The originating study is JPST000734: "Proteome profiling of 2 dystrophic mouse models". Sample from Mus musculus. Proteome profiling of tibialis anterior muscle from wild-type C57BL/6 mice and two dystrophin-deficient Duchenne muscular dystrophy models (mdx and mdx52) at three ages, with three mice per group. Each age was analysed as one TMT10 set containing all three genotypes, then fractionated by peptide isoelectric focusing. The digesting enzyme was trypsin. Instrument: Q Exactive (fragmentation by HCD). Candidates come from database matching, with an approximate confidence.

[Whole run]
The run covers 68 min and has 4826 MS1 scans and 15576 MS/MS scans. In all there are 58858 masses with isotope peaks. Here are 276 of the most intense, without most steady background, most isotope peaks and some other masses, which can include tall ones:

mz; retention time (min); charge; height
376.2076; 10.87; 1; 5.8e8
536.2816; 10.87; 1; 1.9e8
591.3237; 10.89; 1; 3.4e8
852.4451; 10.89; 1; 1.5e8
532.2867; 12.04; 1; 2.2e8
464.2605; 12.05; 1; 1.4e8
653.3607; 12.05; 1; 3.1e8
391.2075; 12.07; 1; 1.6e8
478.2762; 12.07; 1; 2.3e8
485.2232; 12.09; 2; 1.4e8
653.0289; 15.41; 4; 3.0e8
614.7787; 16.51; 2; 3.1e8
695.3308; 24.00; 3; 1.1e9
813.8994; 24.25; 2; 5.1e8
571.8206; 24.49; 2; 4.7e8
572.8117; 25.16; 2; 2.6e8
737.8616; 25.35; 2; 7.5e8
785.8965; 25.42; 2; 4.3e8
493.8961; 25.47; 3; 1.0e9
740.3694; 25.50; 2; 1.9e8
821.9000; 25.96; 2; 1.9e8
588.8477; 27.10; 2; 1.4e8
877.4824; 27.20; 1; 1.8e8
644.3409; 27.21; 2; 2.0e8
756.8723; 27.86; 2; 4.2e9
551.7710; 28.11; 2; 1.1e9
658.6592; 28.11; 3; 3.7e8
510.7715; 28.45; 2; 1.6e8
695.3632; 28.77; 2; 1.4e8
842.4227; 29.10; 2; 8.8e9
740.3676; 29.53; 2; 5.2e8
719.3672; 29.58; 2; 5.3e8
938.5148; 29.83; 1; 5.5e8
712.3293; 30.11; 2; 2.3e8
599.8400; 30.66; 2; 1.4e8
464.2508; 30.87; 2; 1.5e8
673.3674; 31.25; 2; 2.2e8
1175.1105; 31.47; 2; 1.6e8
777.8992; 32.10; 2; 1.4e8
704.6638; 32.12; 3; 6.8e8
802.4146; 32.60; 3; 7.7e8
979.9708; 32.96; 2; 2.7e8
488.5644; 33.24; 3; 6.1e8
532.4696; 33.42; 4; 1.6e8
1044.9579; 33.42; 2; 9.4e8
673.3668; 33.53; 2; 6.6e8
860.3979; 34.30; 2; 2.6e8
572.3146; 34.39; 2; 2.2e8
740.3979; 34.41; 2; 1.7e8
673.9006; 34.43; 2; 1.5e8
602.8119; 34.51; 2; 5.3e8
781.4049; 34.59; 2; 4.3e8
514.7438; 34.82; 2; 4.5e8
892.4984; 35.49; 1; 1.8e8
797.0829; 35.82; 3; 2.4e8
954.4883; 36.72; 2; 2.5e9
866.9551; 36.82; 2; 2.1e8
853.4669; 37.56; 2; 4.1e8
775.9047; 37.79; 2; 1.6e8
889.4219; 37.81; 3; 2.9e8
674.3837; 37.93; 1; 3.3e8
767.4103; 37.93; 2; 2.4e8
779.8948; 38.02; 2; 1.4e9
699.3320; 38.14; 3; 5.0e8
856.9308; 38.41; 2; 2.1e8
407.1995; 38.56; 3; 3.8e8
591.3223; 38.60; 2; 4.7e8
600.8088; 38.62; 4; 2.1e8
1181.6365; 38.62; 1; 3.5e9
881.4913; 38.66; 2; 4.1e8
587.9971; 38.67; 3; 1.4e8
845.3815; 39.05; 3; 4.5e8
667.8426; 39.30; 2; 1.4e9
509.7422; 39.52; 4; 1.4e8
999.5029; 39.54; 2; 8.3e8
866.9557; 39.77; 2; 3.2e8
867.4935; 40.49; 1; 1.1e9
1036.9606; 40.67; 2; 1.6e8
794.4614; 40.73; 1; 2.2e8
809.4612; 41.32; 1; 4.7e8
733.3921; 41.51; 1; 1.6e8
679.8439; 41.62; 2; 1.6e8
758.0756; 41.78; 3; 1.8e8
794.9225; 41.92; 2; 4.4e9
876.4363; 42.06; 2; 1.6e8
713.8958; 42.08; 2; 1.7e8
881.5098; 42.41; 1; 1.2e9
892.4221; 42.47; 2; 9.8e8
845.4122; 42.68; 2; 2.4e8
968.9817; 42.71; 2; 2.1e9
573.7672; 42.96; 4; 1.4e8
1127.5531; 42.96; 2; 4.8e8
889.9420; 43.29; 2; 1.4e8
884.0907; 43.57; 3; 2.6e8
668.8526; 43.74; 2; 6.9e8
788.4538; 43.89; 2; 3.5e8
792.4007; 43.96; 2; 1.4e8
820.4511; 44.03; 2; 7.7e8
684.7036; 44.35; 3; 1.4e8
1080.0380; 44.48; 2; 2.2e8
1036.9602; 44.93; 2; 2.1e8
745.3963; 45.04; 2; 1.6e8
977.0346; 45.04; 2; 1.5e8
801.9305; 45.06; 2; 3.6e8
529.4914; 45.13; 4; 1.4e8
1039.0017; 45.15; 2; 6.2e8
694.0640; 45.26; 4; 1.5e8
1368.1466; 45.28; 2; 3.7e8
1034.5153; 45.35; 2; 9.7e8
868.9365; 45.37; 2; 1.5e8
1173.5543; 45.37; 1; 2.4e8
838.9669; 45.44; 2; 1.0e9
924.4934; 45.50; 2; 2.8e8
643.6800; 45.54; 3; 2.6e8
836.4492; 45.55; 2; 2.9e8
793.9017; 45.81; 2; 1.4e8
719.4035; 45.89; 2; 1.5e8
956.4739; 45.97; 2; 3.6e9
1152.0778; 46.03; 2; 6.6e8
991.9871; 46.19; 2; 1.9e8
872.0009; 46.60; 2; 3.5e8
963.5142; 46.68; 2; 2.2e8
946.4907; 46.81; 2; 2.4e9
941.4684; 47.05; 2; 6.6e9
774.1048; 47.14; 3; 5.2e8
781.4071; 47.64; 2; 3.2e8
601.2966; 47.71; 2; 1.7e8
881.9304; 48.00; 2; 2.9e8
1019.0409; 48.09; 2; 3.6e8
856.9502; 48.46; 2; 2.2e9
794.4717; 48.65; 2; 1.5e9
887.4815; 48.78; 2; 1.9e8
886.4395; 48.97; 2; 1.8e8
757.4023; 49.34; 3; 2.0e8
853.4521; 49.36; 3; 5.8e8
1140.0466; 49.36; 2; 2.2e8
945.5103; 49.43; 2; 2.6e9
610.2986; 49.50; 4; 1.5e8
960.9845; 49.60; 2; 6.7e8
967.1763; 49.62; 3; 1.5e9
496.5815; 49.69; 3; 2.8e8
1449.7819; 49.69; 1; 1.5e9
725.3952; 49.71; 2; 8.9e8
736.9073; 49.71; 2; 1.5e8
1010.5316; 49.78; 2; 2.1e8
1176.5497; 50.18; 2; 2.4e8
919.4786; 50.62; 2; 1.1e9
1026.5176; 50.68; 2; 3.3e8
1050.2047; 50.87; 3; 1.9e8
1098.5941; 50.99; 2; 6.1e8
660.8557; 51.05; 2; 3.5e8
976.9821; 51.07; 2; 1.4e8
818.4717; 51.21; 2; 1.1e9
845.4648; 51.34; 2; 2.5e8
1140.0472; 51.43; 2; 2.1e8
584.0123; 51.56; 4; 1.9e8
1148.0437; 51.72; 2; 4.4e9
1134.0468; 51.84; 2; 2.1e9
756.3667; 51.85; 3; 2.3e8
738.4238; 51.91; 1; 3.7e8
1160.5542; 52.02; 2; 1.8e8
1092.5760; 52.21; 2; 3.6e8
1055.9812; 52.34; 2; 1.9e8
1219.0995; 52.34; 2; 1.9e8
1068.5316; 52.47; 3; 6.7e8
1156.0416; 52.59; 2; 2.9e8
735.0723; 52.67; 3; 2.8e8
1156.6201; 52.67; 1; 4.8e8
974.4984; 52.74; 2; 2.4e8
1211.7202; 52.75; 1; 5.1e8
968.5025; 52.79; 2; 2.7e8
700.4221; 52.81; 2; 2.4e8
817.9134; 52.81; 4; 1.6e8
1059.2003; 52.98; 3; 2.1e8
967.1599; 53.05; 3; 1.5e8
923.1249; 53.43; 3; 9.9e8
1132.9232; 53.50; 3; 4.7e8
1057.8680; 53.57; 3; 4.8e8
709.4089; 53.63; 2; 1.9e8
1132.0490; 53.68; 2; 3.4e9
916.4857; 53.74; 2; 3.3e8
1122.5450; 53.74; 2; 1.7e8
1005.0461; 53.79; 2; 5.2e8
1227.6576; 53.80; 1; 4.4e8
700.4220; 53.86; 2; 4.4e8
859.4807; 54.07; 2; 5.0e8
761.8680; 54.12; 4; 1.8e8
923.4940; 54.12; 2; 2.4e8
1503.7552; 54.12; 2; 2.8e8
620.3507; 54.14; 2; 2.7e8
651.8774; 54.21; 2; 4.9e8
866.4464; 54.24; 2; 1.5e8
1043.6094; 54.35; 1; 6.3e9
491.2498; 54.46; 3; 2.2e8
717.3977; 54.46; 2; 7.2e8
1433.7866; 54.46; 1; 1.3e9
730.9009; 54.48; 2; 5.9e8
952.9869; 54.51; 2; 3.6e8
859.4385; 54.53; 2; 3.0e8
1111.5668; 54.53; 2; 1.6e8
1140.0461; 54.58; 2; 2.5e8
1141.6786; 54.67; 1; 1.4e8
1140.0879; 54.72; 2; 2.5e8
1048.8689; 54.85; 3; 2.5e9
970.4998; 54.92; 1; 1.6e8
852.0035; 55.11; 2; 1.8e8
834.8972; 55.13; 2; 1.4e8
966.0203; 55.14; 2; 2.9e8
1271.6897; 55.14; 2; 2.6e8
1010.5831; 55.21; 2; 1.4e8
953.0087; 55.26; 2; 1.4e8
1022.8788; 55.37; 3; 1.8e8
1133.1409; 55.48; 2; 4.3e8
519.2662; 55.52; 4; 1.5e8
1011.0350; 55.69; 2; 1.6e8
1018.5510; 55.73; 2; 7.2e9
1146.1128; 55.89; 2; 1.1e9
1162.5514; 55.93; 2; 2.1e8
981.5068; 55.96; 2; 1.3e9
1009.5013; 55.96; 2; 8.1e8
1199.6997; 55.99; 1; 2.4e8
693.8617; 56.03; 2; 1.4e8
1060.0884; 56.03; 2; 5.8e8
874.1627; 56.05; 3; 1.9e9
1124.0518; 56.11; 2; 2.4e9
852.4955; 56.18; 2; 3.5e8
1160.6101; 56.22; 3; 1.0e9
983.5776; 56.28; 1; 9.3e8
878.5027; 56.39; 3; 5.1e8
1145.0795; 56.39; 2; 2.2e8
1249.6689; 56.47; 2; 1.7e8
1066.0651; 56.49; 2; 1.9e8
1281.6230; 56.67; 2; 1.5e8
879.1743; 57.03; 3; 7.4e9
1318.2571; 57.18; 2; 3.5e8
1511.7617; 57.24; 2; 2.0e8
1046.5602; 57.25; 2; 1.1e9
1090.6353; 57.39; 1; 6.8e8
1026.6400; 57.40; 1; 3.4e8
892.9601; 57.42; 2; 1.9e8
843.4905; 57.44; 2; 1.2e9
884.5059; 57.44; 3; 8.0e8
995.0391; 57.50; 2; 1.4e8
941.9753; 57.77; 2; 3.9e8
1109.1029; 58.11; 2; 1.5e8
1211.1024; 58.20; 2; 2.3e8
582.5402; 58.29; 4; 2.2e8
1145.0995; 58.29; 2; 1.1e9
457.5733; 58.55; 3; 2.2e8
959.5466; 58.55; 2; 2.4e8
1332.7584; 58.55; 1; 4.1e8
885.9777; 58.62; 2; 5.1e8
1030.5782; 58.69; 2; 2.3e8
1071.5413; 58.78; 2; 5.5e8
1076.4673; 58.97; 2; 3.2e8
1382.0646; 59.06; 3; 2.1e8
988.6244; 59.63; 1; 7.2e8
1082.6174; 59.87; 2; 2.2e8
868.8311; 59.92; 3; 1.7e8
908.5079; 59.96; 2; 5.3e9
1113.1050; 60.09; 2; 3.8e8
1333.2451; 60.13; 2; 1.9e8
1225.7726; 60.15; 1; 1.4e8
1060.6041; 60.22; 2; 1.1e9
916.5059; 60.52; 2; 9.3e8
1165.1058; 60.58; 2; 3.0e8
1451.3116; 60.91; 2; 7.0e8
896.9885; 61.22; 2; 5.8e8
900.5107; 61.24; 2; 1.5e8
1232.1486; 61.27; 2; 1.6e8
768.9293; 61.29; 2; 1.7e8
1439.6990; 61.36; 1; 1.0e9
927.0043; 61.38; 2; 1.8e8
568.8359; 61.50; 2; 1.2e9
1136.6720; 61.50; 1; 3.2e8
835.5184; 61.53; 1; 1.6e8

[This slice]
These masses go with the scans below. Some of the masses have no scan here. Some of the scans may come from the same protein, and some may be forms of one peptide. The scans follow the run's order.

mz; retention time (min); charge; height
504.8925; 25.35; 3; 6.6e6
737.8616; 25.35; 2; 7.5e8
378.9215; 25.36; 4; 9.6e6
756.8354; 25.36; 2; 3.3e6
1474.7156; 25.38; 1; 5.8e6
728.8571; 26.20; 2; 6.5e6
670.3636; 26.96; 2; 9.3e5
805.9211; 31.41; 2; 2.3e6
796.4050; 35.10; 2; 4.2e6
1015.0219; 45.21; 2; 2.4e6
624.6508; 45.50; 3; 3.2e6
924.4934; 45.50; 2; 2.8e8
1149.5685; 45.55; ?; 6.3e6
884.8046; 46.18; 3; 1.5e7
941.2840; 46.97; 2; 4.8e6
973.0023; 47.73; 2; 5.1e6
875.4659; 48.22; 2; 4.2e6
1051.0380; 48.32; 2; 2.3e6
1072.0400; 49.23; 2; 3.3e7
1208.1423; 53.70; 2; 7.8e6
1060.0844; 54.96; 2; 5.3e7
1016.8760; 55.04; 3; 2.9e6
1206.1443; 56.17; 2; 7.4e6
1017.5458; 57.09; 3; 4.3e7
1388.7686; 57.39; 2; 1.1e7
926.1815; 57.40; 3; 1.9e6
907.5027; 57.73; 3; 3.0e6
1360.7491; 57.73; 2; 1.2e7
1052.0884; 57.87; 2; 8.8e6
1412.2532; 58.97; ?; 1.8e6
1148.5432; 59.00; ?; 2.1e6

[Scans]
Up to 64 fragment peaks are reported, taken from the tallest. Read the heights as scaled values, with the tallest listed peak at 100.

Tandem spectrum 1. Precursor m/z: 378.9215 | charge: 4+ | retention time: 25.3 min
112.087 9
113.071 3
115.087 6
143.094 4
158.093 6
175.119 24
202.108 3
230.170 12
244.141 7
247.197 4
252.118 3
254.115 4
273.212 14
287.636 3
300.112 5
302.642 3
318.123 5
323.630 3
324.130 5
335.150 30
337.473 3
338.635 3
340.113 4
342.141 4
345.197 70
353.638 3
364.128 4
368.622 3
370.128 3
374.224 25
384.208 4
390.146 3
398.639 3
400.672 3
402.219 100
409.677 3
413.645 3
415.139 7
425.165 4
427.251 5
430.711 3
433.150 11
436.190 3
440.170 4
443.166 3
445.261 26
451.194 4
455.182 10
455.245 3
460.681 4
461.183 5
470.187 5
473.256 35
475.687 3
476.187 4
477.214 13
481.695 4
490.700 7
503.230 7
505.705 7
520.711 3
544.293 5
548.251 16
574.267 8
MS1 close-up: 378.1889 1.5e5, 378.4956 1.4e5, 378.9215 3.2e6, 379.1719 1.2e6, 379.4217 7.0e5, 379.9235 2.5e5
Fragment annotation:
y1+ +R	175.119
y2+ +C(cam)	335.150
y9++	520.711
b1+ +(tmt)-D	345.197
b2+ +G	402.219
b3+ +A	473.256
b4+ +A	544.293
y1-NH3+	158.093
y2-NH3+	318.123
y8-H2O++	476.187
b2-H2O+	384.208
b3-H2O+	455.245
a2+	374.224
a3+	445.261
imm R-NH3	112.087
tag ion	230.170
Shortlist:
* (tmt)-DGAALSPSPDC(cam)R and a calcium ion in place of two protons (+37.947 Da), position not fixed by the fragments [90%]

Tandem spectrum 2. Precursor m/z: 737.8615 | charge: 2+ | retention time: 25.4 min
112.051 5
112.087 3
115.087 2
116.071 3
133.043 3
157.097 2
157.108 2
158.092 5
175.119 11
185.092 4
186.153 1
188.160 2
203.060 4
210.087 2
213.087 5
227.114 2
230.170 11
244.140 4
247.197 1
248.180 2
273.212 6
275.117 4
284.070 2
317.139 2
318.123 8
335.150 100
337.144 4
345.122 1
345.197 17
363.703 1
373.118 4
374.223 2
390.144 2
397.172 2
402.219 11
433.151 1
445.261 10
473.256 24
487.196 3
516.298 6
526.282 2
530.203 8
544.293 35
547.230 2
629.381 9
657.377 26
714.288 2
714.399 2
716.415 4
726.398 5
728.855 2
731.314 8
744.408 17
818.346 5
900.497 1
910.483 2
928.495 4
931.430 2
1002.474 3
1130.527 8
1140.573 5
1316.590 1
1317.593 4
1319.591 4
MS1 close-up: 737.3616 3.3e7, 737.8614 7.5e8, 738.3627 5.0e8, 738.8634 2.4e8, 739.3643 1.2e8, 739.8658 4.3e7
Compared with scan 1, the neutral mass is about 37.95 Da lighter. Shared peaks include scan 1's b1+, b2+, b3+, b4+, y1+ and y2+.
Fragment annotation:
y1+ +R	175.119
y2+ +C(cam)	335.150
y4+ +PD	547.230
y6+ +PS	731.314
y7+ +S	818.346
y8+ +L	931.430
y9+ +A	1002.474
y11+ +GA	1130.527
b1+ +(tmt)-D	345.197
b2+ +G	402.219
b3+ +A	473.256
b4+ +A	544.293
b5+ +L	657.377
b6+ +S	744.408
b8+ +PS	928.495
b10+ +PD	1140.573
y1-H2O+	157.108
y1-NH3+	158.092
y2-H2O+	317.139
y2-NH3+	318.123
y3-NH3+	433.151
y4-NH3+	530.203
y6-NH3+	714.288
b4-H2O+	526.282
b6-H2O+	726.398
b8-H2O+	910.483
a2+	374.223
a3+	445.261
a4+	516.298
a5+	629.381
a6+	716.415
a8+	900.497
parent-H2O++	728.855
SP-CO internal	157.097
SP internal	185.092
PD internal	213.087
PDC(cam) internal	373.118
PSPD internal	397.172
imm R-NH3	112.087
imm C(cam)	133.043
tag ion	230.170
Shortlist:
* (tmt)-DGAALSPSPDC(cam)R [99%]

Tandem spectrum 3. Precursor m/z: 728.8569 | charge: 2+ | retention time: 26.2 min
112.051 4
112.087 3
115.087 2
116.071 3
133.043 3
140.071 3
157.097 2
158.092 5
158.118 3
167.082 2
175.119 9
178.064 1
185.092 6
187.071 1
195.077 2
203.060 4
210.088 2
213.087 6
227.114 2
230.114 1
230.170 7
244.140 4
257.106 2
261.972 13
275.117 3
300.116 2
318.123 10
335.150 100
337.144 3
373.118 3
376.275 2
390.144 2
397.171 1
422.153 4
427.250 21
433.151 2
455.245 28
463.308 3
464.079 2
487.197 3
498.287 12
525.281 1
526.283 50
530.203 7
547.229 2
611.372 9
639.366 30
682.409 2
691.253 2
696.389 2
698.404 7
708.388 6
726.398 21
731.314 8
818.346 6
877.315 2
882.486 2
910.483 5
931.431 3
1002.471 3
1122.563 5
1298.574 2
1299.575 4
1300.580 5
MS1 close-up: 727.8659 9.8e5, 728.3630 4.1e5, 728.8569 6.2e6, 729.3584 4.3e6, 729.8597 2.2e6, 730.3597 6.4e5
Compared with scan 2, the neutral mass is about 18.01 Da lighter. Shared peaks include scan 2's y1+, y2+, y4+, y6+, y7+, y8+ and y9+. Shifted by that mass: scan 2's b3+ to 455.245, b4+ to 526.283, b5+ to 639.366, b6+ to 726.398, b8+ to 910.483.
Fragment annotation:
y1+ +R	175.119
y2+ +C(cam)	335.150
y4+ +PD	547.229
y6+ +PS	731.314
y7+ +S	818.346
y8+ +L	931.431
y9+ +A	1002.471
b3+ +(tmt)-D(-h2o)GA	455.245
b4+ +A	526.283
b5+ +L	639.366
b6+ +S	726.398
b8+ +PS	910.483
b10+ +PD	1122.563
y1-NH3+	158.092
y2-NH3+	318.123
y3-NH3+	433.151
y4-NH3+	530.203
b6-H2O+	708.388
a3+	427.250
a4+	498.287
a5+	611.372
a6+	698.404
a8+	882.486
SP-CO internal	157.097
SP-H2O internal	167.082
SP internal	185.092
PD internal	213.087
SPD internal	300.116
PDC(cam) internal	373.118
PSPD internal	397.171
imm R-NH3	112.087
imm C(cam)	133.043
tag ion	230.170
Shortlist:
* (tmt)-D(-h2o)GAALSPSPDC(cam)R [85%]
* none of these [15%]

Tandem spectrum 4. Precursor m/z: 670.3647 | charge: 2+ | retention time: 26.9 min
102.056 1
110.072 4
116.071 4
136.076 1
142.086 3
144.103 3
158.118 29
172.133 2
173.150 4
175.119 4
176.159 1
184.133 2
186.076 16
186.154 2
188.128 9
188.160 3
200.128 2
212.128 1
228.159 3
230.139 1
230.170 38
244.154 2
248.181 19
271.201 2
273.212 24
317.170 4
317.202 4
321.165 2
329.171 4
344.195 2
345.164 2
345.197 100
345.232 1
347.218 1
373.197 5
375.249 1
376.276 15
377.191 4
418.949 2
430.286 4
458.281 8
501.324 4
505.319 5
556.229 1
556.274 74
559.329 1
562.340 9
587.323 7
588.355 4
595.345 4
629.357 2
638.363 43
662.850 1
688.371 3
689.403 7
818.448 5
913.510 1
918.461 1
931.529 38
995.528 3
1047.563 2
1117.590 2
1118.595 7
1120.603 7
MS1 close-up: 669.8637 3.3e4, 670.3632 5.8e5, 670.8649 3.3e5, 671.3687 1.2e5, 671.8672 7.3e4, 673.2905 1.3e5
Fragment annotation:
y1+ +K(tmt)	376.276
y2+ +E	505.319
y6+	995.528
b1+ +(tmt)-D	345.197
b2+ +I	458.281
b3+ +E	587.323
b4+ +T	688.371
y3-CH4SO+	588.355
y4-CH4SO+	689.403
y5-CH4SO+	818.448
y6-CH4SO+	931.529
a1+	317.202
a2+	430.286
a3+	559.329
parent-CH4SO++	638.363
imm E	102.056
tag ion	230.170
Shortlist:
* (tmt)-DIETM(ox)EK(tmt) [99%]

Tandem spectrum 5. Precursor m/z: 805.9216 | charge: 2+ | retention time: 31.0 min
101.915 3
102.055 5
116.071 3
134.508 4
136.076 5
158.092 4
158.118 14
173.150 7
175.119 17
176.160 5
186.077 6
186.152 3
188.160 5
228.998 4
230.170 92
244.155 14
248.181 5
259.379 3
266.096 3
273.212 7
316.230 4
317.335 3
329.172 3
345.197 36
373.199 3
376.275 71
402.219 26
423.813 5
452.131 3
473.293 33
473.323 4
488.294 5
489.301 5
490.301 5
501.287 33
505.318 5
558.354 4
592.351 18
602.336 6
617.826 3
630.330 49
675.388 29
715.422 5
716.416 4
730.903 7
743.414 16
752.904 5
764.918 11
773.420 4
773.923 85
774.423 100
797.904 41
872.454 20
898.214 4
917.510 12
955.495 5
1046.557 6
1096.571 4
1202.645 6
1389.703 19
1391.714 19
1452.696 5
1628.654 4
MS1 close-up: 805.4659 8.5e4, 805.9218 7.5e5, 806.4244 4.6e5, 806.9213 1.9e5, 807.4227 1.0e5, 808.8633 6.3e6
Fragment annotation:
y1+ +K(tmt)	376.275
y2+ +E	505.318
y3+ +S	592.351
b1+ +(tmt)-N(deam)	345.197
b2+ +G	402.219
b3+ +V	501.287
b4+ +E	630.330
b5+ +I	743.414
b6+ +E	872.454
y2-NH3+	488.294
y4-CH4SO+	675.388
y6-CH4SO+	917.510
y7-CH4SO+	1046.557
y9-CH4SO+	1202.645
b7-CH4SO+	955.495
a3+	473.293
a4+	602.336
a5+	715.422
parent-CH4SO++	773.923
imm E	102.055
tag ion	230.170
parent-CH4SO++ isotope	774.423
Shortlist:
* (tmt)-N(deam)GVEIEM(ox)SEK(tmt) [99%]

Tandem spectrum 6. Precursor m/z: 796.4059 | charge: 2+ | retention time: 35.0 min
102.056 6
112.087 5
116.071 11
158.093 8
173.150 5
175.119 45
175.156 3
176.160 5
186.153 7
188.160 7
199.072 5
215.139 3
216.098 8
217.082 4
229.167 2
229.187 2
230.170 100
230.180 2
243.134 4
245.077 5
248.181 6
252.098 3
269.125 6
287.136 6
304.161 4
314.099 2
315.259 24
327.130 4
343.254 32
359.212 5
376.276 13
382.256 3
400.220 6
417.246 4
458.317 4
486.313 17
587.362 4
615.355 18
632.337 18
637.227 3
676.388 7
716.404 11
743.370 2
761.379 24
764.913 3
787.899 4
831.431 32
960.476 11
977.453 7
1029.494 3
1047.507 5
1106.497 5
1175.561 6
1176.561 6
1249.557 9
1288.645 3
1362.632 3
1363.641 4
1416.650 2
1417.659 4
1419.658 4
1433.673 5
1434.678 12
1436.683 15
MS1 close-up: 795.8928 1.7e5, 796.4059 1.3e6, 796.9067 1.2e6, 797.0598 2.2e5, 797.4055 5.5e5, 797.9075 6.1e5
Fragment annotation:
y1+ +R	175.119
y2+ +E	304.161
y3+ +L	417.246
y5+ +SQ	632.337
y6+ +E	761.379
y8+ +TD	977.453
y9+ +E	1106.497
y10+ +E(me)	1249.557
b1+ +(tmt)-L	343.254
b2+ +E(me)	486.313
b3+ +E	615.355
b4+ +T	716.404
b5+ +D	831.431
b6+ +E	960.476
b7+ +S	1047.507
b8+ +Q	1175.561
b9+ +L	1288.645
y1-NH3+	158.093
y2-NH3+	287.136
y3-NH3+	400.220
y6-H2O+	743.370
b7-H2O+	1029.494
a1+	315.259
a2+	458.317
a3+	587.362
parent-NH3++	787.899
TD-H2O internal	199.072
LE-CO internal	215.139
SQ internal	216.098
TD internal	217.082
LE internal	243.134
DE internal	245.077
imm E	102.056
imm R-NH3	112.087
tag ion	230.170
b8+ isotope	1176.561
Shortlist:
* (tmt)-LE(me)ETDESQLER [90%]

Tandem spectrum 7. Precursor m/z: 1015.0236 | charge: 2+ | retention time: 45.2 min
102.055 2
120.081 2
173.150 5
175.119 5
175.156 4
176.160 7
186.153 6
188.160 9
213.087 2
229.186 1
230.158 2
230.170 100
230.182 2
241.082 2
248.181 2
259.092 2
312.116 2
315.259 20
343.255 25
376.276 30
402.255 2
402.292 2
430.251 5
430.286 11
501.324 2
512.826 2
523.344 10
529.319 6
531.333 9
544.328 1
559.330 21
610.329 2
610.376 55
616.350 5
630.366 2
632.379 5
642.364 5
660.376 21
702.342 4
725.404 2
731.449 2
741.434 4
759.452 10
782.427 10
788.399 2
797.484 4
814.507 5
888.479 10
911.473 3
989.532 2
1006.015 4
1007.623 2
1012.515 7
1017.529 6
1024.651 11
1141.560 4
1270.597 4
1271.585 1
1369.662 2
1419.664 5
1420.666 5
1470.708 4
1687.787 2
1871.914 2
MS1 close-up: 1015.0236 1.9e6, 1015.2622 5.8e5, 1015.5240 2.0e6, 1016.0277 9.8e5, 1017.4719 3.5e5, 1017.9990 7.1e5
Fragment annotation:
y1+ +K(tmt)	376.276
y2+ +F	523.344
y3+ +S	610.376
y4+ +N(deam)	725.404
y5+ +G	782.427
y6+ +E	911.473
y7+ +T	1012.515
y8+ +E	1141.560
y9+ +E	1270.597
y10+ +V	1369.662
y11+ +T	1470.708
b1+ +(tmt)-L	343.255
b2+ +S	430.286
b3+ +E	559.330
b4+ +T	660.376
b5+ +V	759.452
b6+ +E	888.479
b7+ +E	1017.529
b11+	1419.664
b4-H2O+	642.364
b5-H2O+	741.434
a1+	315.259
a2+	402.292
a3+	531.333
a4+	632.379
a5+	731.449
a7+	989.532
parent-H2O++	1006.015
EE-H2O internal	241.082
EE internal	259.092
imm E	102.055
imm F	120.081
tag ion	230.170
b11+ isotope	1420.666
Shortlist:
* (tmt)-LSETVEETEGN(deam)SFK(tmt) [99%]

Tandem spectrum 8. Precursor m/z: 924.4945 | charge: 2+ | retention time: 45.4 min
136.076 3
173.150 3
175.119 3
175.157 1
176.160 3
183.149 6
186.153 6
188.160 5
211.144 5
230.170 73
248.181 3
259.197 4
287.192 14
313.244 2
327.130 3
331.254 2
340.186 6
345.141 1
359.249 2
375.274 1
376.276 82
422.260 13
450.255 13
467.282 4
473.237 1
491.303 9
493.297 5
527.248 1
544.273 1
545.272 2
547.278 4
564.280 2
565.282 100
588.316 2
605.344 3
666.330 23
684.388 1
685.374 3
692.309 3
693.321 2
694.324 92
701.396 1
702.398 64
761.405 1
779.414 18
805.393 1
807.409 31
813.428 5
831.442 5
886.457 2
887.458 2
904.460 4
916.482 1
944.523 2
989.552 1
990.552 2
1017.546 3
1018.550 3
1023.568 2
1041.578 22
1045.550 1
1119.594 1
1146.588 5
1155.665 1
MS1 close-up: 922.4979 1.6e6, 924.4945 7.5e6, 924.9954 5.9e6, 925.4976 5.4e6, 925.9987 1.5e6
Fragment annotation:
y1+ +K(tmt)	376.276
y2+ +D	491.303
y3+ +N	605.344
y4+ +P	702.398
y5+ +E	831.442
y6+ +L	944.523
y7+ +P	1041.578
b1+ +(tmt)-G	287.192
b2+ +Y	450.255
b3+ +D	565.282
b4+ +E	694.324
b5+ +I	807.409
b6+ +P	904.460
b7+ +L	1017.546
b8+ +E	1146.588
y1-NH3+	359.249
y3-NH3+	588.316
y4-H2O+	684.388
y4-NH3+	685.374
y5-H2O+	813.428
y7-H2O+	1023.568
b6-H2O+	886.457
a1+	259.197
a2+	422.260
a4+	666.330
a5+	779.414
a7+	989.552
IP-CO internal	183.149
IP internal	211.144
PND internal	327.130
EIP internal	340.186
imm Y	136.076
tag ion	230.170
a7+ isotope	990.552
b7+ isotope	1018.550
Shortlist:
* (tmt)-GYDEIPLEPNDK(tmt) [99%]

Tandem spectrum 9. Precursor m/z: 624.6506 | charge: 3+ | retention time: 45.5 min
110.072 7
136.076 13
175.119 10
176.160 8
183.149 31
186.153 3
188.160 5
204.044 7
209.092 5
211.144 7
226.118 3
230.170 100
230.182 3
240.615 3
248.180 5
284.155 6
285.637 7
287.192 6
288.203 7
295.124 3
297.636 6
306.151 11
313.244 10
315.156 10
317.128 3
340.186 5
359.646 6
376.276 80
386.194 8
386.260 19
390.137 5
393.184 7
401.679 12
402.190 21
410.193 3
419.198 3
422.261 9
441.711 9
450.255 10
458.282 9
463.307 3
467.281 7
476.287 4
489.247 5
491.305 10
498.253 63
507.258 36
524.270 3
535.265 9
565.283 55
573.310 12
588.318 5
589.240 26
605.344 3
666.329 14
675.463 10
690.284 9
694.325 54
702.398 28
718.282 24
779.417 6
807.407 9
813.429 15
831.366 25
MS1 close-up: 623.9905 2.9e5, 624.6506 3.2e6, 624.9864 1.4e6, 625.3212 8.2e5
Compared with scan 8, the neutral mass is about 23.96 Da heavier. Recurring here: scan 8's b1+, b2+, y1+, y2+, y3+ and y4+. Shifted by that mass: that scan's b3+ to 589.240, b4+ to 718.282, b5+ to 831.366.
Fragment annotation:
y1+ +K(tmt)	376.276
y2+ +D	491.305
y3+ +N	605.344
y4+ +P	702.398
b1+ +(tmt)-G	287.192
b2+ +Y	450.255
b3+ +D(al)	589.240
b4+ +E	718.282
b5+ +I	831.366
y3-NH3+	588.318
y5-H2O+	813.429
a2+	422.261
a4+	690.284
EIP internal	340.186
imm Y	136.076
tag ion	230.170
Shortlist:
* (tmt)-GYDEIPLEPNDK(tmt) plus an aluminium ion in place of three protons (+23.958 Da), site not determined [90%]

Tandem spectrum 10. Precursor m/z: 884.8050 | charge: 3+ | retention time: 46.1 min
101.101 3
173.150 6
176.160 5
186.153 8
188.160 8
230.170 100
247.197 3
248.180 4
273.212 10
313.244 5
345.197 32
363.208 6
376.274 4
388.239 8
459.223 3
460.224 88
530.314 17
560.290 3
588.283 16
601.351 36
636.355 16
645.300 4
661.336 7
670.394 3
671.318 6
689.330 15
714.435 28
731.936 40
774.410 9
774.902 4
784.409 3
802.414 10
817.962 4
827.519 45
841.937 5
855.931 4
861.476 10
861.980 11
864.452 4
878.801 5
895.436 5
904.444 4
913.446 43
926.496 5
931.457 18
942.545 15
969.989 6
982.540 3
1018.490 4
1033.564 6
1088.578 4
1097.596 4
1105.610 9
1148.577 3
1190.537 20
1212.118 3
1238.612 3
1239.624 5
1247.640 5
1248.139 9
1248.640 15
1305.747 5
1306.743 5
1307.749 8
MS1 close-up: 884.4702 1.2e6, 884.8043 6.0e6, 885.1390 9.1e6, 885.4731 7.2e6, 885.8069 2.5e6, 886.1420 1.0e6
Fragment annotation:
y1+ +K(tmt)	376.274
y3+ +D(-h2o)G	530.314
y4+ +A	601.351
y5+ +I	714.435
y6+ +I	827.519
y7+ +D	942.545
y8+ +Y	1105.610
y9++ +K(tmt)	731.936
y11++ +GD	817.962
y12++ +S	861.476
y14++ +LE	982.540
b1+ +(tmt)-D	345.197
b2+ +D	460.224
b3+ +Q	588.283
b4+ +T	689.330
b5+ +L	802.414
b6+ +E	931.457
b7+ +S	1018.490
b9+ +GD	1190.537
b11++ +K(tmt)Y	855.931
b12++ +D	913.446
b13++ +I	969.989
y8-NH3+	1088.578
b4-H2O+	671.318
b5-H2O+	784.409
b12-H2O++	904.444
a3+	560.290
a4+	661.336
parent-H2O+++	878.801
DK(tmt)Y internal	636.355
tag ion	230.170
y12++ isotope	861.980
Shortlist:
* (tmt)-DDQTLESGDK(tmt)YDIIAD(-h2o)GK(tmt) [90%]

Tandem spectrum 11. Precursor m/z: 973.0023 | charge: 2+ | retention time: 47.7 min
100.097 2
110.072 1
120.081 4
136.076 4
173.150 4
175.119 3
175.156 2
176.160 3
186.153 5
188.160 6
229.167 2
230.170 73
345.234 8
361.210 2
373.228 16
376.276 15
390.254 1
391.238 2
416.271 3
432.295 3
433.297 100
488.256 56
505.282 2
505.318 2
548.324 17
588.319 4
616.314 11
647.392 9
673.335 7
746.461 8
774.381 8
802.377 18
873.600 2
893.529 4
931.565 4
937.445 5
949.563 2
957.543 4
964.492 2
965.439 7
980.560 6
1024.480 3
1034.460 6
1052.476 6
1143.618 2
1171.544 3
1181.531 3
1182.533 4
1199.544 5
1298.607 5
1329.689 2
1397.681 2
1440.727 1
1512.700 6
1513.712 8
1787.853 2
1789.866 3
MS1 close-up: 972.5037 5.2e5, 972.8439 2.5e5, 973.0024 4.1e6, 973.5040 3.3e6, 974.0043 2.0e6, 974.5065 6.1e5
Fragment annotation:
y1+ +K(tmt)	376.276
y2+ +G	433.297
y3+ +D	548.324
y4+ +V	647.392
y5+ +V	746.461
y6+ +F	893.529
y7+ +S	980.560
y8+ +Y	1143.618
y10+ +GE	1329.689
b1+ +(tmt)-E(me)	373.228
b2+ +D	488.256
b3+ +Q	616.314
b4+ +G	673.335
b5+ +E	802.377
b6+ +Y	965.439
b7+ +S	1052.476
b8+ +F	1199.544
b9+ +V	1298.607
b10+ +V	1397.681
b11+ +D	1512.700
y2-NH3+	416.271
y11-NH3+	1440.727
b7-H2O+	1034.460
b8-H2O+	1181.531
a1+	345.234
a3+	588.319
a5+	774.381
a6+	937.445
a7+	1024.480
a8+	1171.544
parent-NH3++	964.492
imm F	120.081
imm Y	136.076
tag ion	230.170
b8-H2O+ isotope	1182.533
b11+ isotope	1513.712
Shortlist:
* (tmt)-E(me)DQGEYSFVVDGK(tmt) [90%]

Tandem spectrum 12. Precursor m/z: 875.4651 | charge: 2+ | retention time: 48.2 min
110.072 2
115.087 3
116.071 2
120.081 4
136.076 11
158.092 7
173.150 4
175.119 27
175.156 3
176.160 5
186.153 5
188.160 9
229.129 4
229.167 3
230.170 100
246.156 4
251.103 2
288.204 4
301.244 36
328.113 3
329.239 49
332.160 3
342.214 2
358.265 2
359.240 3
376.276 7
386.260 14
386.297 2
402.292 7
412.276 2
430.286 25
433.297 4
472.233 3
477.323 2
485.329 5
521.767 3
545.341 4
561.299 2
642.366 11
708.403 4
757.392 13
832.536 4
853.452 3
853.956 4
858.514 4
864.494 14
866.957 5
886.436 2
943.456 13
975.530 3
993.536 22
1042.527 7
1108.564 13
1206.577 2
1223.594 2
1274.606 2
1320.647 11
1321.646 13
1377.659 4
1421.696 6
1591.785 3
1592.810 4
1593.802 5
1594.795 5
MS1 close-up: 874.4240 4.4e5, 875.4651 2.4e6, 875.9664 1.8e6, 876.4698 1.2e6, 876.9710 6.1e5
Fragment annotation:
y1+ +R	175.119
y2+ +A	246.156
y3+ +I	359.240
y5+ +SV	545.341
y6+ +Y	708.403
y8+ +GV	864.494
y9+ +E	993.536
y10+ +D	1108.564
y11+ +D	1223.594
y12+ +P	1320.647
y13+ +T	1421.696
b1+ +(tmt)-V	329.239
b2+ +T	430.286
b4+ +PD	642.366
b5+ +D	757.392
b6+ +E	886.436
b7+ +G	943.456
b8+ +V	1042.527
y1-NH3+	158.092
y2-NH3+	229.129
y3-NH3+	342.214
y9-H2O+	975.530
b2-H2O+	412.276
b10-H2O+	1274.606
a1+	301.244
a2+	402.292
parent-NH3++	866.957
YS internal	251.103
PDD internal	328.113
imm Y	136.076
tag ion	230.170
y12+ isotope	1321.646
Shortlist:
* (tmt)-VTPDDEGVYSVIAR [99%]

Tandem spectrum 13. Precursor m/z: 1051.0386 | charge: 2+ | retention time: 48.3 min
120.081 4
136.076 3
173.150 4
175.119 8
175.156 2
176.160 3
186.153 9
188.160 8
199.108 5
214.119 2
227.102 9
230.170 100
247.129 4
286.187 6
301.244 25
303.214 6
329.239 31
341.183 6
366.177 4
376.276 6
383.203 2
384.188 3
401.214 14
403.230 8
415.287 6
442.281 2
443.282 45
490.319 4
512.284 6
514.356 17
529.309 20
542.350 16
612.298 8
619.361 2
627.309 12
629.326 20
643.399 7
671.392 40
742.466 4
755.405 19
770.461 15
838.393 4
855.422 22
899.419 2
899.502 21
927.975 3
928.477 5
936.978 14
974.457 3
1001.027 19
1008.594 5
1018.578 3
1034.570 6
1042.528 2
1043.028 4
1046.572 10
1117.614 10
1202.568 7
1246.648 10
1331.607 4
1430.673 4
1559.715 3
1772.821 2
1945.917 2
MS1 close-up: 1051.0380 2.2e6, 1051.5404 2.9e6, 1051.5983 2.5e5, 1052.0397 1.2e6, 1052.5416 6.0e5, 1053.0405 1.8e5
Fragment annotation:
y1+ +R	175.119
y3+ +PE	401.214
y5+ +PE	627.309
y8+ +FAE	974.457
y10+ +VE	1202.568
y11+ +E	1331.607
y12+ +V	1430.673
b3+ +(tmt)-K(succ)VN	671.392
b4+ +V	770.461
b5+ +E	899.502
y3-H2O+	383.203
y3-NH3+	384.188
b8-NH3++	629.326
a3+	643.399
a4+	742.466
parent-NH3++	1042.528
imm F	120.081
tag ion	230.170
parent-NH3++ isotope	1043.028
Shortlist:
* (tmt)-K(succ)VNVEVEFAEPEPER [85%]
* none of these [15%]

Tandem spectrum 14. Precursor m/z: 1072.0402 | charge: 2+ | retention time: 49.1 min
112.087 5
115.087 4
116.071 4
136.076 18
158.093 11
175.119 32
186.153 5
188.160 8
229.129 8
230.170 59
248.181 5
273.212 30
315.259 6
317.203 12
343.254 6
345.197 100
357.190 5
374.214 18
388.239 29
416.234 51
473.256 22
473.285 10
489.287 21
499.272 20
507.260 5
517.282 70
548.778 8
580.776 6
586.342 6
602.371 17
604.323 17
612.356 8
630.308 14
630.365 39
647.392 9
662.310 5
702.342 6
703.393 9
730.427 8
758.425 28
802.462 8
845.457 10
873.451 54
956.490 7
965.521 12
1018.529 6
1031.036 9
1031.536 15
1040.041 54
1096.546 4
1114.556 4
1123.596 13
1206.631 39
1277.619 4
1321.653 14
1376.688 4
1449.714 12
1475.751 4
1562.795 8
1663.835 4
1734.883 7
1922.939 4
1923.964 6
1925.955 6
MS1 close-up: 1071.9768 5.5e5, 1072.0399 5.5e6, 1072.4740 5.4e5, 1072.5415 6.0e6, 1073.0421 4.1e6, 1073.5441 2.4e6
Fragment annotation:
y1+ +R	175.119
y4+ +GAA	374.214
y5+ +V	473.285
y6+ +M	604.323
y7+ +V	703.393
y8+ +V	802.462
y9+ +Y	965.521
y11+ +GT	1123.596
b1+ +(tmt)-D	345.197
b2+ +A	416.234
b3+ +T	517.282
b4+ +L	630.365
b5+ +Q	758.425
b6+ +D	873.451
y1-NH3+	158.093
y2-NH3+	229.129
y4-NH3+	357.190
y12-CH4SO+	1206.631
y13-CH4SO+	1321.653
y14-CH4SO+	1449.714
y15-CH4SO+	1562.795
y17-CH4SO+	1734.883
b3-H2O+	499.272
b4-H2O+	612.356
b7-CH4SO+	956.490
b9-CH4SO+	1114.556
b10-CH4SO+	1277.619
b11-CH4SO+	1376.688
b12-CH4SO+	1475.751
a1+	317.203
a2+	388.239
a3+	489.287
a4+	602.371
a5+	730.427
a6+	845.457
parent-CH4SO++	1040.041
imm R-NH3	112.087
imm Y	136.076
tag ion	230.170
Shortlist:
* (tmt)-DATLQDM(ox)GTYVVMVGAAR [99%]

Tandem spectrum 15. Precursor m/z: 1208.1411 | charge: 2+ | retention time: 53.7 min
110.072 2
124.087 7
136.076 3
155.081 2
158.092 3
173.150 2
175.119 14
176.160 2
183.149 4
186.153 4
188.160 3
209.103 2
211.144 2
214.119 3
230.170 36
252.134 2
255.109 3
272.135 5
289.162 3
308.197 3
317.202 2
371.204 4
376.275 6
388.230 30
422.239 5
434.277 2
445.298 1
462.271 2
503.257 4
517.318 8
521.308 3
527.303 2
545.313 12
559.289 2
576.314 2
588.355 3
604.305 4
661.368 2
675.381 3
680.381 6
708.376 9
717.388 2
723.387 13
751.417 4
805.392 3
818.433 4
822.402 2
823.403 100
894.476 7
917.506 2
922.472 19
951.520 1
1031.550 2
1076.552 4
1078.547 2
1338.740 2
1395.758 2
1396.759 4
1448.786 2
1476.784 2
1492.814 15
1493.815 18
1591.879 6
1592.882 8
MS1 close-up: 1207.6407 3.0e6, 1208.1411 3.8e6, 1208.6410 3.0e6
Fragment annotation:
y1+ +R	175.119
y2+ +N	289.162
y3+ +V	388.230
y4+ +D	503.257
y5+ +T	604.305
y6+ +I	717.388
y7+ +T	818.433
y8+ +V	917.506
y9+ +N	1031.550
y12+ +PPL	1338.740
y13+ +G	1395.758
y14+ +P	1492.814
y15+ +V	1591.879
b1+ +(tmt)-S	317.202
b2+ +K(succ)	545.313
b3+ +Y	708.376
b4+ +D	823.403
b5+ +V	922.472
b7+ +PG	1076.552
y1-NH3+	158.092
y2-NH3+	272.135
y3-NH3+	371.204
b2-H2O+	527.303
b4-H2O+	805.392
a2+	517.318
a3+	680.381
a5+	894.476
PG internal	155.081
PL-CO internal	183.149
PL internal	211.144
NV internal	214.119
PGP internal	252.134
PPL internal	308.197
PPLN internal	422.239
PGPPL internal	462.271
PPLNV internal	521.308
PGPPLN internal	576.314
imm Y	136.076
tag ion	230.170
y13+ isotope	1396.759
y14+ isotope	1493.815
y15+ isotope	1592.882
Shortlist:
* (tmt)-SK(succ)YDVPGPPLNVTITDVNR as its M+1 isotope [90%]

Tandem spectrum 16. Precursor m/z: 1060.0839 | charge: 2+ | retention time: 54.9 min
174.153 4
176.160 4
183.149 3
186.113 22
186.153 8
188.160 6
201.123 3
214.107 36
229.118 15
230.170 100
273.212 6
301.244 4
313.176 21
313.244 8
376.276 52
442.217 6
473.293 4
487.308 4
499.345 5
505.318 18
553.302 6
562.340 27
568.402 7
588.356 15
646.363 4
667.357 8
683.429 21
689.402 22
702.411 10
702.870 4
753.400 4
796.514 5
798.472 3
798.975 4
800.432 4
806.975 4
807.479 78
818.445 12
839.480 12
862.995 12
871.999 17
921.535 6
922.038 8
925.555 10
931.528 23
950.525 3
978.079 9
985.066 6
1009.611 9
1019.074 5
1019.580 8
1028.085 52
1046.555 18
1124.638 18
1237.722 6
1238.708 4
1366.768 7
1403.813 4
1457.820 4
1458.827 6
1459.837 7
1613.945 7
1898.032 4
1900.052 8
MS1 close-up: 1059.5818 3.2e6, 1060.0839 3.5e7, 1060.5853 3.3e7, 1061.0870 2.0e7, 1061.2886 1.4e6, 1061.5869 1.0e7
Fragment annotation:
y1+ +K(tmt)	376.276
y2+ +E	505.318
y4+ +TM(ox)	753.400
b6+	1009.611
b7+ +D	1124.638
b8+ +I	1237.722
b9+ +E	1366.768
y2-H2O+	487.308
y3-CH4SO+	588.356
y4-CH4SO+	689.402
y5-CH4SO+	818.445
y6-CH4SO+	931.528
y7-CH4SO+	1046.555
parent-CH4SO++	1028.085
tag ion	230.170
Shortlist:
* (tmt)-IVEPLK(succ)DIETM(ox)EK(tmt) [40%]
* none of these [60%]

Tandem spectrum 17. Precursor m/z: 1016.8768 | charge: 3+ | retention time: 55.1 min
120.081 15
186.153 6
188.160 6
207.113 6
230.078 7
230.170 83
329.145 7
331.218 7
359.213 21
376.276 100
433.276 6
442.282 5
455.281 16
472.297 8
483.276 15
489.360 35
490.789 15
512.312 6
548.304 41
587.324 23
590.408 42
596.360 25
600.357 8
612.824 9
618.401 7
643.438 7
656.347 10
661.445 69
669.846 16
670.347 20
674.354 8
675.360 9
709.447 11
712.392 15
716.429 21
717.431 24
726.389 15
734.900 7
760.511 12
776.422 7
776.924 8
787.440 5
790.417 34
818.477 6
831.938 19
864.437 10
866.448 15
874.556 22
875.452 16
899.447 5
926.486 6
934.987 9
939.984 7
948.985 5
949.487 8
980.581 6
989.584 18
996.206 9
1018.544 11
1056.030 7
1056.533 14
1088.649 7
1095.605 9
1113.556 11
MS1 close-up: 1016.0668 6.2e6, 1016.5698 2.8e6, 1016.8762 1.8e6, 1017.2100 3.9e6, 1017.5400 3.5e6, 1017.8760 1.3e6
Fragment annotation:
y1+ +K(tmt)	376.276
y2+ +L	489.360
y3+ +T	590.408
y4+ +A	661.445
y5+ +V	760.511
y6+ +N	874.556
y7+ +D	989.584
y8+ +V	1088.649
b3+ +(tmt)-D(-h2o)GV	483.276
b4+ +L	596.360
b5+ +L	709.447
b6++ +R	433.276
b7+ +D	980.581
b7++	490.789
b8+ +D	1095.605
b8++	548.304
b9++ +E	612.824
b10++ +N	669.846
b11++ +L	726.389
b12++ +Q	790.417
y4-H2O+	643.438
a3+	455.281
DN internal	230.078
VDN internal	329.145
imm F	120.081
tag ion	230.170
b10++ isotope	670.347
Shortlist:
* (tmt)-D(-h2o)GVLLRDDENLQM(ox)SFVDNVATLK(tmt) [85%]
* none of these [15%]

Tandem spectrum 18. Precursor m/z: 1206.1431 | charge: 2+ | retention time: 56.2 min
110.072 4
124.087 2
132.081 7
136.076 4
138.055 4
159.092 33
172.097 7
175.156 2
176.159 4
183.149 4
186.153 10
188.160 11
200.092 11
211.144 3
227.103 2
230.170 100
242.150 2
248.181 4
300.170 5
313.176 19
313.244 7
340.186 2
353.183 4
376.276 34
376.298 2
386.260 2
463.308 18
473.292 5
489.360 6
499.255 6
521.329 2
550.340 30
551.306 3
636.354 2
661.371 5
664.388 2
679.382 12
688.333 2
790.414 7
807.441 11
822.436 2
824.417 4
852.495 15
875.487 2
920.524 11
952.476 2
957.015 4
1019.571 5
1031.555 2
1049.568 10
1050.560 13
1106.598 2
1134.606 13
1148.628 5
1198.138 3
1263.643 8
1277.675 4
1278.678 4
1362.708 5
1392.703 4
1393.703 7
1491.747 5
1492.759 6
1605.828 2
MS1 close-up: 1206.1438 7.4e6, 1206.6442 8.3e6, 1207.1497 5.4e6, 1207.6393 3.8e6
Fragment annotation:
y1+ +K(tmt)	376.276
y2+ +S	463.308
y3+ +S	550.340
y4+ +E	679.382
y5+ +Q	807.441
y6+ +I	920.524
y7+ +E	1049.568
y8+ +V	1148.628
y9+ +E	1277.675
y10+ +D	1392.703
b5+	1019.571
b6+ +D	1134.606
b7+ +E	1263.643
b8+ +V	1362.708
b9+ +E	1491.747
y4-H2O+	661.371
y5-NH3+	790.414
y7-H2O+	1031.555
IQ internal	242.150
LW internal	300.170
imm Y	136.076
imm W	159.092
tag ion	230.170
y9+ isotope	1278.678
y10+ isotope	1393.703
b9+ isotope	1492.759
Shortlist:
* (tmt)-VLWYK(succ)DEVEIQESSK(tmt) [90%]

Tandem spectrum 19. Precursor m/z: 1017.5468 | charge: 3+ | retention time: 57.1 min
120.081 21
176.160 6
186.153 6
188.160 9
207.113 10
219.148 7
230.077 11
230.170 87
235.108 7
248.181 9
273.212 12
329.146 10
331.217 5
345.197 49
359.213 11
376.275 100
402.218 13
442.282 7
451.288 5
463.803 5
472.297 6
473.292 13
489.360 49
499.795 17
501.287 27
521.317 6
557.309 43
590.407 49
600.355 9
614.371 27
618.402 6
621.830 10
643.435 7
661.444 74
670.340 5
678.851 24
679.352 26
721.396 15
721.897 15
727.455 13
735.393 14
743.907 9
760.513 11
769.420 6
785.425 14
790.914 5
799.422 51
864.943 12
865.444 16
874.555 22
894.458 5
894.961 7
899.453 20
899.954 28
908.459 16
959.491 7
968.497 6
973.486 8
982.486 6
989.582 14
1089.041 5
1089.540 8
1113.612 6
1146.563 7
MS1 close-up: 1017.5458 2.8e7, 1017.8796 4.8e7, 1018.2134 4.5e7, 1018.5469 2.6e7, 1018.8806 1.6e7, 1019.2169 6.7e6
Relative to scan 17, the neutral mass is about 2.01 Da heavier. The peaks in common include that scan's y1+, y2+, y3+, y4+, y5+, y6+ and y7+.
Fragment annotation:
y1+ +K(tmt)	376.275
y2+ +L	489.360
y3+ +T	590.407
y4+ +A	661.444
y5+ +V	760.513
y6+ +N	874.555
y7+ +D	989.582
b1+ +(tmt)-D	345.197
b2+ +G	402.218
b3+ +V	501.287
b4+ +L	614.371
b5+ +L	727.455
b6++ +R	442.282
b7++ +D	499.795
b8+ +D	1113.612
b8++	557.309
b9++ +E	621.830
b10++ +N	678.851
b11++ +L	735.393
b12++ +Q	799.422
b13++ +M	864.943
b14++ +S	908.459
b17++ +FVD	1089.041
y4-H2O+	643.435
b10-NH3++	670.340
b12-NH3++	790.914
b14-H2O++	899.453
b15-NH3++	973.486
a3+	473.292
SF-CO internal	207.113
DN internal	230.077
SF internal	235.108
VDN internal	329.146
imm F	120.081
tag ion	230.170
b10++ isotope	679.352
b13++ isotope	865.444
b14-H2O++ isotope	899.954
b17++ isotope	1089.540
Shortlist:
* (tmt)-DGVLLRDDENLQMSFVDNVATLK(tmt) [99%]

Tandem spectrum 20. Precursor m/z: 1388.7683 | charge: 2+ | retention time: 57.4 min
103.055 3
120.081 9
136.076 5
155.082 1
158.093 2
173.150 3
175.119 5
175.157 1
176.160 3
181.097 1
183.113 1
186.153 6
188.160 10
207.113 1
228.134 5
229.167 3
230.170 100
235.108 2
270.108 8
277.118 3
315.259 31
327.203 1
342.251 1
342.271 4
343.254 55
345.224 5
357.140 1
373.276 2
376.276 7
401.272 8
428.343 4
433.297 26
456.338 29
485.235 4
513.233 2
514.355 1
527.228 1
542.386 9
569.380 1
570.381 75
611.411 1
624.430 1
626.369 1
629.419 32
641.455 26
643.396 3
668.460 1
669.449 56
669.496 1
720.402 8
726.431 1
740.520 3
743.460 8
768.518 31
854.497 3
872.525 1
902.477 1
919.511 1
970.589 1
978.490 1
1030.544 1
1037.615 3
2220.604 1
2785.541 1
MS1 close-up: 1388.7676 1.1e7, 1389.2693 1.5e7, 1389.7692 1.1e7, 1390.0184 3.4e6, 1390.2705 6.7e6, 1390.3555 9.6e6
Fragment annotation:
y1+ +K(tmt)	376.276
y2+ +G	433.297
y4+ +PV	629.419
y5+ +N	743.460
y7+ +VQ	970.589
b1+ +(tmt)-I	343.254
b2+ +I	456.338
b3+ +N	570.381
b4+ +V	669.449
b5+ +V	768.518
b8+ +PGD	1037.615
y3-H2O+	514.355
y4-H2O+	611.411
y5-NH3+	726.431
y6-NH3+	854.497
a1+	315.259
a2+	428.343
a3+	542.386
a4+	641.455
a5+	740.520
PG internal	155.082
SF-CO internal	207.113
IN internal	228.134
SF internal	235.108
PGD internal	270.108
FE internal	277.118
INV internal	327.203
PGDS internal	357.140
PGDSGV internal	513.233
imm F	120.081
imm Y	136.076
tag ion	230.170
Shortlist:
* (tmt)-IINVVPGDSGVYSFEVQNPVGK(tmt) [99%]

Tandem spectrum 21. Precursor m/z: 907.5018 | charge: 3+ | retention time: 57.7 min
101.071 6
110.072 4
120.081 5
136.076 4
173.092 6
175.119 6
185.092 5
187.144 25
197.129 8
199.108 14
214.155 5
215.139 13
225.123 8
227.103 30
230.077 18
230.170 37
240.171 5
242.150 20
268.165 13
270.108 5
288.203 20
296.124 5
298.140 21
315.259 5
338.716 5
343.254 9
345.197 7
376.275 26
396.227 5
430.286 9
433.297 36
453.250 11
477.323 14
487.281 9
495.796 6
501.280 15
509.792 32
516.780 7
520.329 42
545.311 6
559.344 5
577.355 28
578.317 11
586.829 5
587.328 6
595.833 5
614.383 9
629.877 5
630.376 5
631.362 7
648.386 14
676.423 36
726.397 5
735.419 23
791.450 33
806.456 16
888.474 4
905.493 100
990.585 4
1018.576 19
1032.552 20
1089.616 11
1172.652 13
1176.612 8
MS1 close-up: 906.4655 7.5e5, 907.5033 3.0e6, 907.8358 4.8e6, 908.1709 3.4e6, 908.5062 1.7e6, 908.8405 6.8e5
Fragment annotation:
y1+ +K(tmt)	376.275
y2+ +G	433.297
y3+ +S	520.329
y4+ +Q	648.386
y5+ +S	735.419
y6+ +A	806.456
y8+ +PE	1032.552
y8++	516.780
y10+ +GS	1176.612
b1+ +(tmt)-I	343.254
b2+ +S	430.286
b3+ +F	577.355
b4+ +V	676.423
b5+ +D	791.450
b6+ +N	905.493
b7+ +I	1018.576
b8+ +A	1089.616
y4-H2O+	630.376
y4-NH3+	631.362
b3-H2O+	559.344
b6-NH3+	888.474
b9-H2O+	1172.652
a1+	315.259
a7+	990.585
AT internal	173.092
SP internal	185.092
TL-CO internal	187.144
TL-H2O internal	197.129
PE-CO internal	199.108
LQ-CO internal	214.155
TL internal	215.139
PE internal	227.103
DN internal	230.077
LQ internal	242.150
PEA internal	298.140
imm Q	101.071
imm F	120.081
tag ion	230.170
Shortlist:
* (tmt)-ISFVDNIATLQLGSPEASQSGK(tmt) [99%]

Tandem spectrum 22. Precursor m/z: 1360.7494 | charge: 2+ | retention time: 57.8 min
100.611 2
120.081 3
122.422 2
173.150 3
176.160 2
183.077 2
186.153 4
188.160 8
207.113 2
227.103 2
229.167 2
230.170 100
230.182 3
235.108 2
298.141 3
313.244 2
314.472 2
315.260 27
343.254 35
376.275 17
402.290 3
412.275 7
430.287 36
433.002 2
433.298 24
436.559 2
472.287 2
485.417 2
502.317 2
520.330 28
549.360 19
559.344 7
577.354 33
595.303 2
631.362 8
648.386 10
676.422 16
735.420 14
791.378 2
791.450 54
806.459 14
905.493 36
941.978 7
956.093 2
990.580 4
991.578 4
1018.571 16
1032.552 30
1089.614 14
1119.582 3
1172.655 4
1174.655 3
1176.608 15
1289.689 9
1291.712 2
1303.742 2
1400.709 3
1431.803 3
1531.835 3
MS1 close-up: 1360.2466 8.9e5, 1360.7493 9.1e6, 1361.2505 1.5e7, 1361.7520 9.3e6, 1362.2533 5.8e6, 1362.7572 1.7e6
Same neutral mass as scan 21, in a different charge state and at about the same time. The peaks in common include scan 21's y1+, y2+, y3+, y4+, y5+, y6+, y8+ and y10+.
Fragment annotation:
y1+ +K(tmt)	376.275
y2+ +G	433.298
y3+ +S	520.330
y4+ +Q	648.386
y5+ +S	735.420
y6+ +A	806.459
y8+ +PE	1032.552
y9+ +S	1119.582
y10+ +G	1176.608
y11+ +L	1289.689
b1+ +(tmt)-I	343.254
b2+ +S	430.287
b3+ +F	577.354
b4+ +V	676.422
b5+ +D	791.450
b6+ +N	905.493
b7+ +I	1018.571
b8+ +A	1089.614
b10+ +TL	1303.742
b11+ +Q	1431.803
y3-H2O+	502.317
y4-NH3+	631.362
y12-NH3+	1400.709
b2-H2O+	412.275
b3-H2O+	559.344
b9-H2O+	1172.655
a1+	315.260
a2+	402.290
a3+	549.360
a7+	990.580
SF-CO internal	207.113
PE internal	227.103
SF internal	235.108
PEA internal	298.141
imm F	120.081
tag ion	230.170
a7+ isotope	991.578
Shortlist:
* (tmt)-ISFVDNIATLQLGSPEASQSGK(tmt) [99%]

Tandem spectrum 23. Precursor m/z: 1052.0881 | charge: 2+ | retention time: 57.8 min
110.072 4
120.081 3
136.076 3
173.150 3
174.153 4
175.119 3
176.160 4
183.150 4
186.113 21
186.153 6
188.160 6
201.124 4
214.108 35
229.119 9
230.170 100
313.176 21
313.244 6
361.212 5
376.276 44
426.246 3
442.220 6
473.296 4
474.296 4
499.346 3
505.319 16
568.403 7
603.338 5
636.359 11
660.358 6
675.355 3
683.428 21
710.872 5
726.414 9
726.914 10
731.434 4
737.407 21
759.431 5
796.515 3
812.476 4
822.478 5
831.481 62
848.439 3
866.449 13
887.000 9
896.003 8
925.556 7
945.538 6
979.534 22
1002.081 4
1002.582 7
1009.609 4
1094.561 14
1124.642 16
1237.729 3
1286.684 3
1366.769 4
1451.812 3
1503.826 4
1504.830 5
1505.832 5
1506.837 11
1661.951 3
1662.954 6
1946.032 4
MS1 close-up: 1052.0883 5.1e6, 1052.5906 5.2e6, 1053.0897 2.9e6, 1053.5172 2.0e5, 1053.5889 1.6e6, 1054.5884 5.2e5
Fragment annotation:
y1+ +K(tmt)	376.276
y2+ +E	505.319
y3+ +M	636.359
y4+ +T	737.407
y5+ +E	866.449
y6+ +I	979.534
y7+ +D	1094.561
b6+	1009.609
b7+ +D	1124.642
b8+ +I	1237.729
b9+ +E	1366.769
y5-H2O+	848.439
tag ion	230.170
Shortlist:
* (tmt)-IVEPLK(succ)DIETMEK(tmt) [90%]

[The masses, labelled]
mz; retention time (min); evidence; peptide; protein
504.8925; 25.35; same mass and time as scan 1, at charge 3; (tmt)-DGAALSPSPDC(cam)R with a calcium ion in place of two protons (+37.947 Da); the site is not settled; Ttn
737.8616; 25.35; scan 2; (tmt)-DGAALSPSPDC(cam)R; Ttn
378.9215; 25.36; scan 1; (tmt)-DGAALSPSPDC(cam)R with a calcium ion in place of two protons (+37.947 Da); the site is not settled; Ttn
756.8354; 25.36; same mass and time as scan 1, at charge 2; (tmt)-DGAALSPSPDC(cam)R with a calcium ion in place of two protons (+37.947 Da) (unlocalised); Ttn
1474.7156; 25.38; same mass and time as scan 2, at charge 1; (tmt)-DGAALSPSPDC(cam)R; Ttn
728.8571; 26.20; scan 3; (tmt)-D(-h2o)GAALSPSPDC(cam)R; Ttn
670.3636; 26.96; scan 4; (tmt)-DIETM(ox)EK(tmt); Ttn
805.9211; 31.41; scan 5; (tmt)-N(deam)GVEIEM(ox)SEK(tmt); Ttn
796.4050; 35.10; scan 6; (tmt)-LE(me)ETDESQLER; Ttn
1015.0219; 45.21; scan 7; (tmt)-LSETVEETEGN(deam)SFK(tmt); Ttn
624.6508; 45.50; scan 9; (tmt)-GYDEIPLEPNDK(tmt) with an aluminium ion in place of three protons (+23.958 Da); the site is not settled; Ttn
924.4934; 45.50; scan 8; (tmt)-GYDEIPLEPNDK(tmt); Ttn
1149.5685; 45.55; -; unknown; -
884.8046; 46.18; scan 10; (tmt)-DDQTLESGDK(tmt)YDIIAD(-h2o)GK(tmt); Ttn
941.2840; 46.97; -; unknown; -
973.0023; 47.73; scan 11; (tmt)-E(me)DQGEYSFVVDGK(tmt); Ttn
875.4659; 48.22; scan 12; (tmt)-VTPDDEGVYSVIAR; Ttn
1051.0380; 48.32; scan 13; (tmt)-K(succ)VNVEVEFAEPEPER; Ttn
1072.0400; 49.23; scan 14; (tmt)-DATLQDM(ox)GTYVVMVGAAR; Ttn
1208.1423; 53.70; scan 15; (tmt)-SK(succ)YDVPGPPLNVTITDVNR as its M+1 isotope; Ttn
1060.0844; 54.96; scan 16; (tmt)-IVEPLK(succ)DIETM(ox)EK(tmt) (only a guess); Ttn, if the peptide is right
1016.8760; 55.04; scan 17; (tmt)-D(-h2o)GVLLRDDENLQM(ox)SFVDNVATLK(tmt); Ttn
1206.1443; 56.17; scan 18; (tmt)-VLWYK(succ)DEVEIQESSK(tmt); Ttn
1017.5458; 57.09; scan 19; (tmt)-DGVLLRDDENLQMSFVDNVATLK(tmt); Ttn
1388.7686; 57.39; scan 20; (tmt)-IINVVPGDSGVYSFEVQNPVGK(tmt); Ttn
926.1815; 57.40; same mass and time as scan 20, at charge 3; (tmt)-IINVVPGDSGVYSFEVQNPVGK(tmt); Ttn
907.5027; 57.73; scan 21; (tmt)-ISFVDNIATLQLGSPEASQSGK(tmt); Ttn
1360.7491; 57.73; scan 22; (tmt)-ISFVDNIATLQLGSPEASQSGK(tmt); Ttn
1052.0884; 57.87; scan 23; (tmt)-IVEPLK(succ)DIETMEK(tmt); Ttn
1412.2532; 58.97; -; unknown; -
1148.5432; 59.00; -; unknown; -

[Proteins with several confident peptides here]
- Scans 1, 2, 3, 4, 5, 6, 7, 8, 9, 10, 11, 12, 13, 14, 15, 17, 18, 19, 20, 21, 22 and 23: 17 peptides of Titin (Ttn, A2ASS6). These scans cover residues 1449-1459, 1650-1664, 2337-2349, 2923-2932, 4475-4486, 7099-7121, 7488-7509, 8225-8239, 8533-8554, 9143-9156, 9783-9796, 13130-13141, 14376-14393, 14401-14418, 14525-14537 and 14975-14993 of its 35213 residues. Scan 16 may belong here too.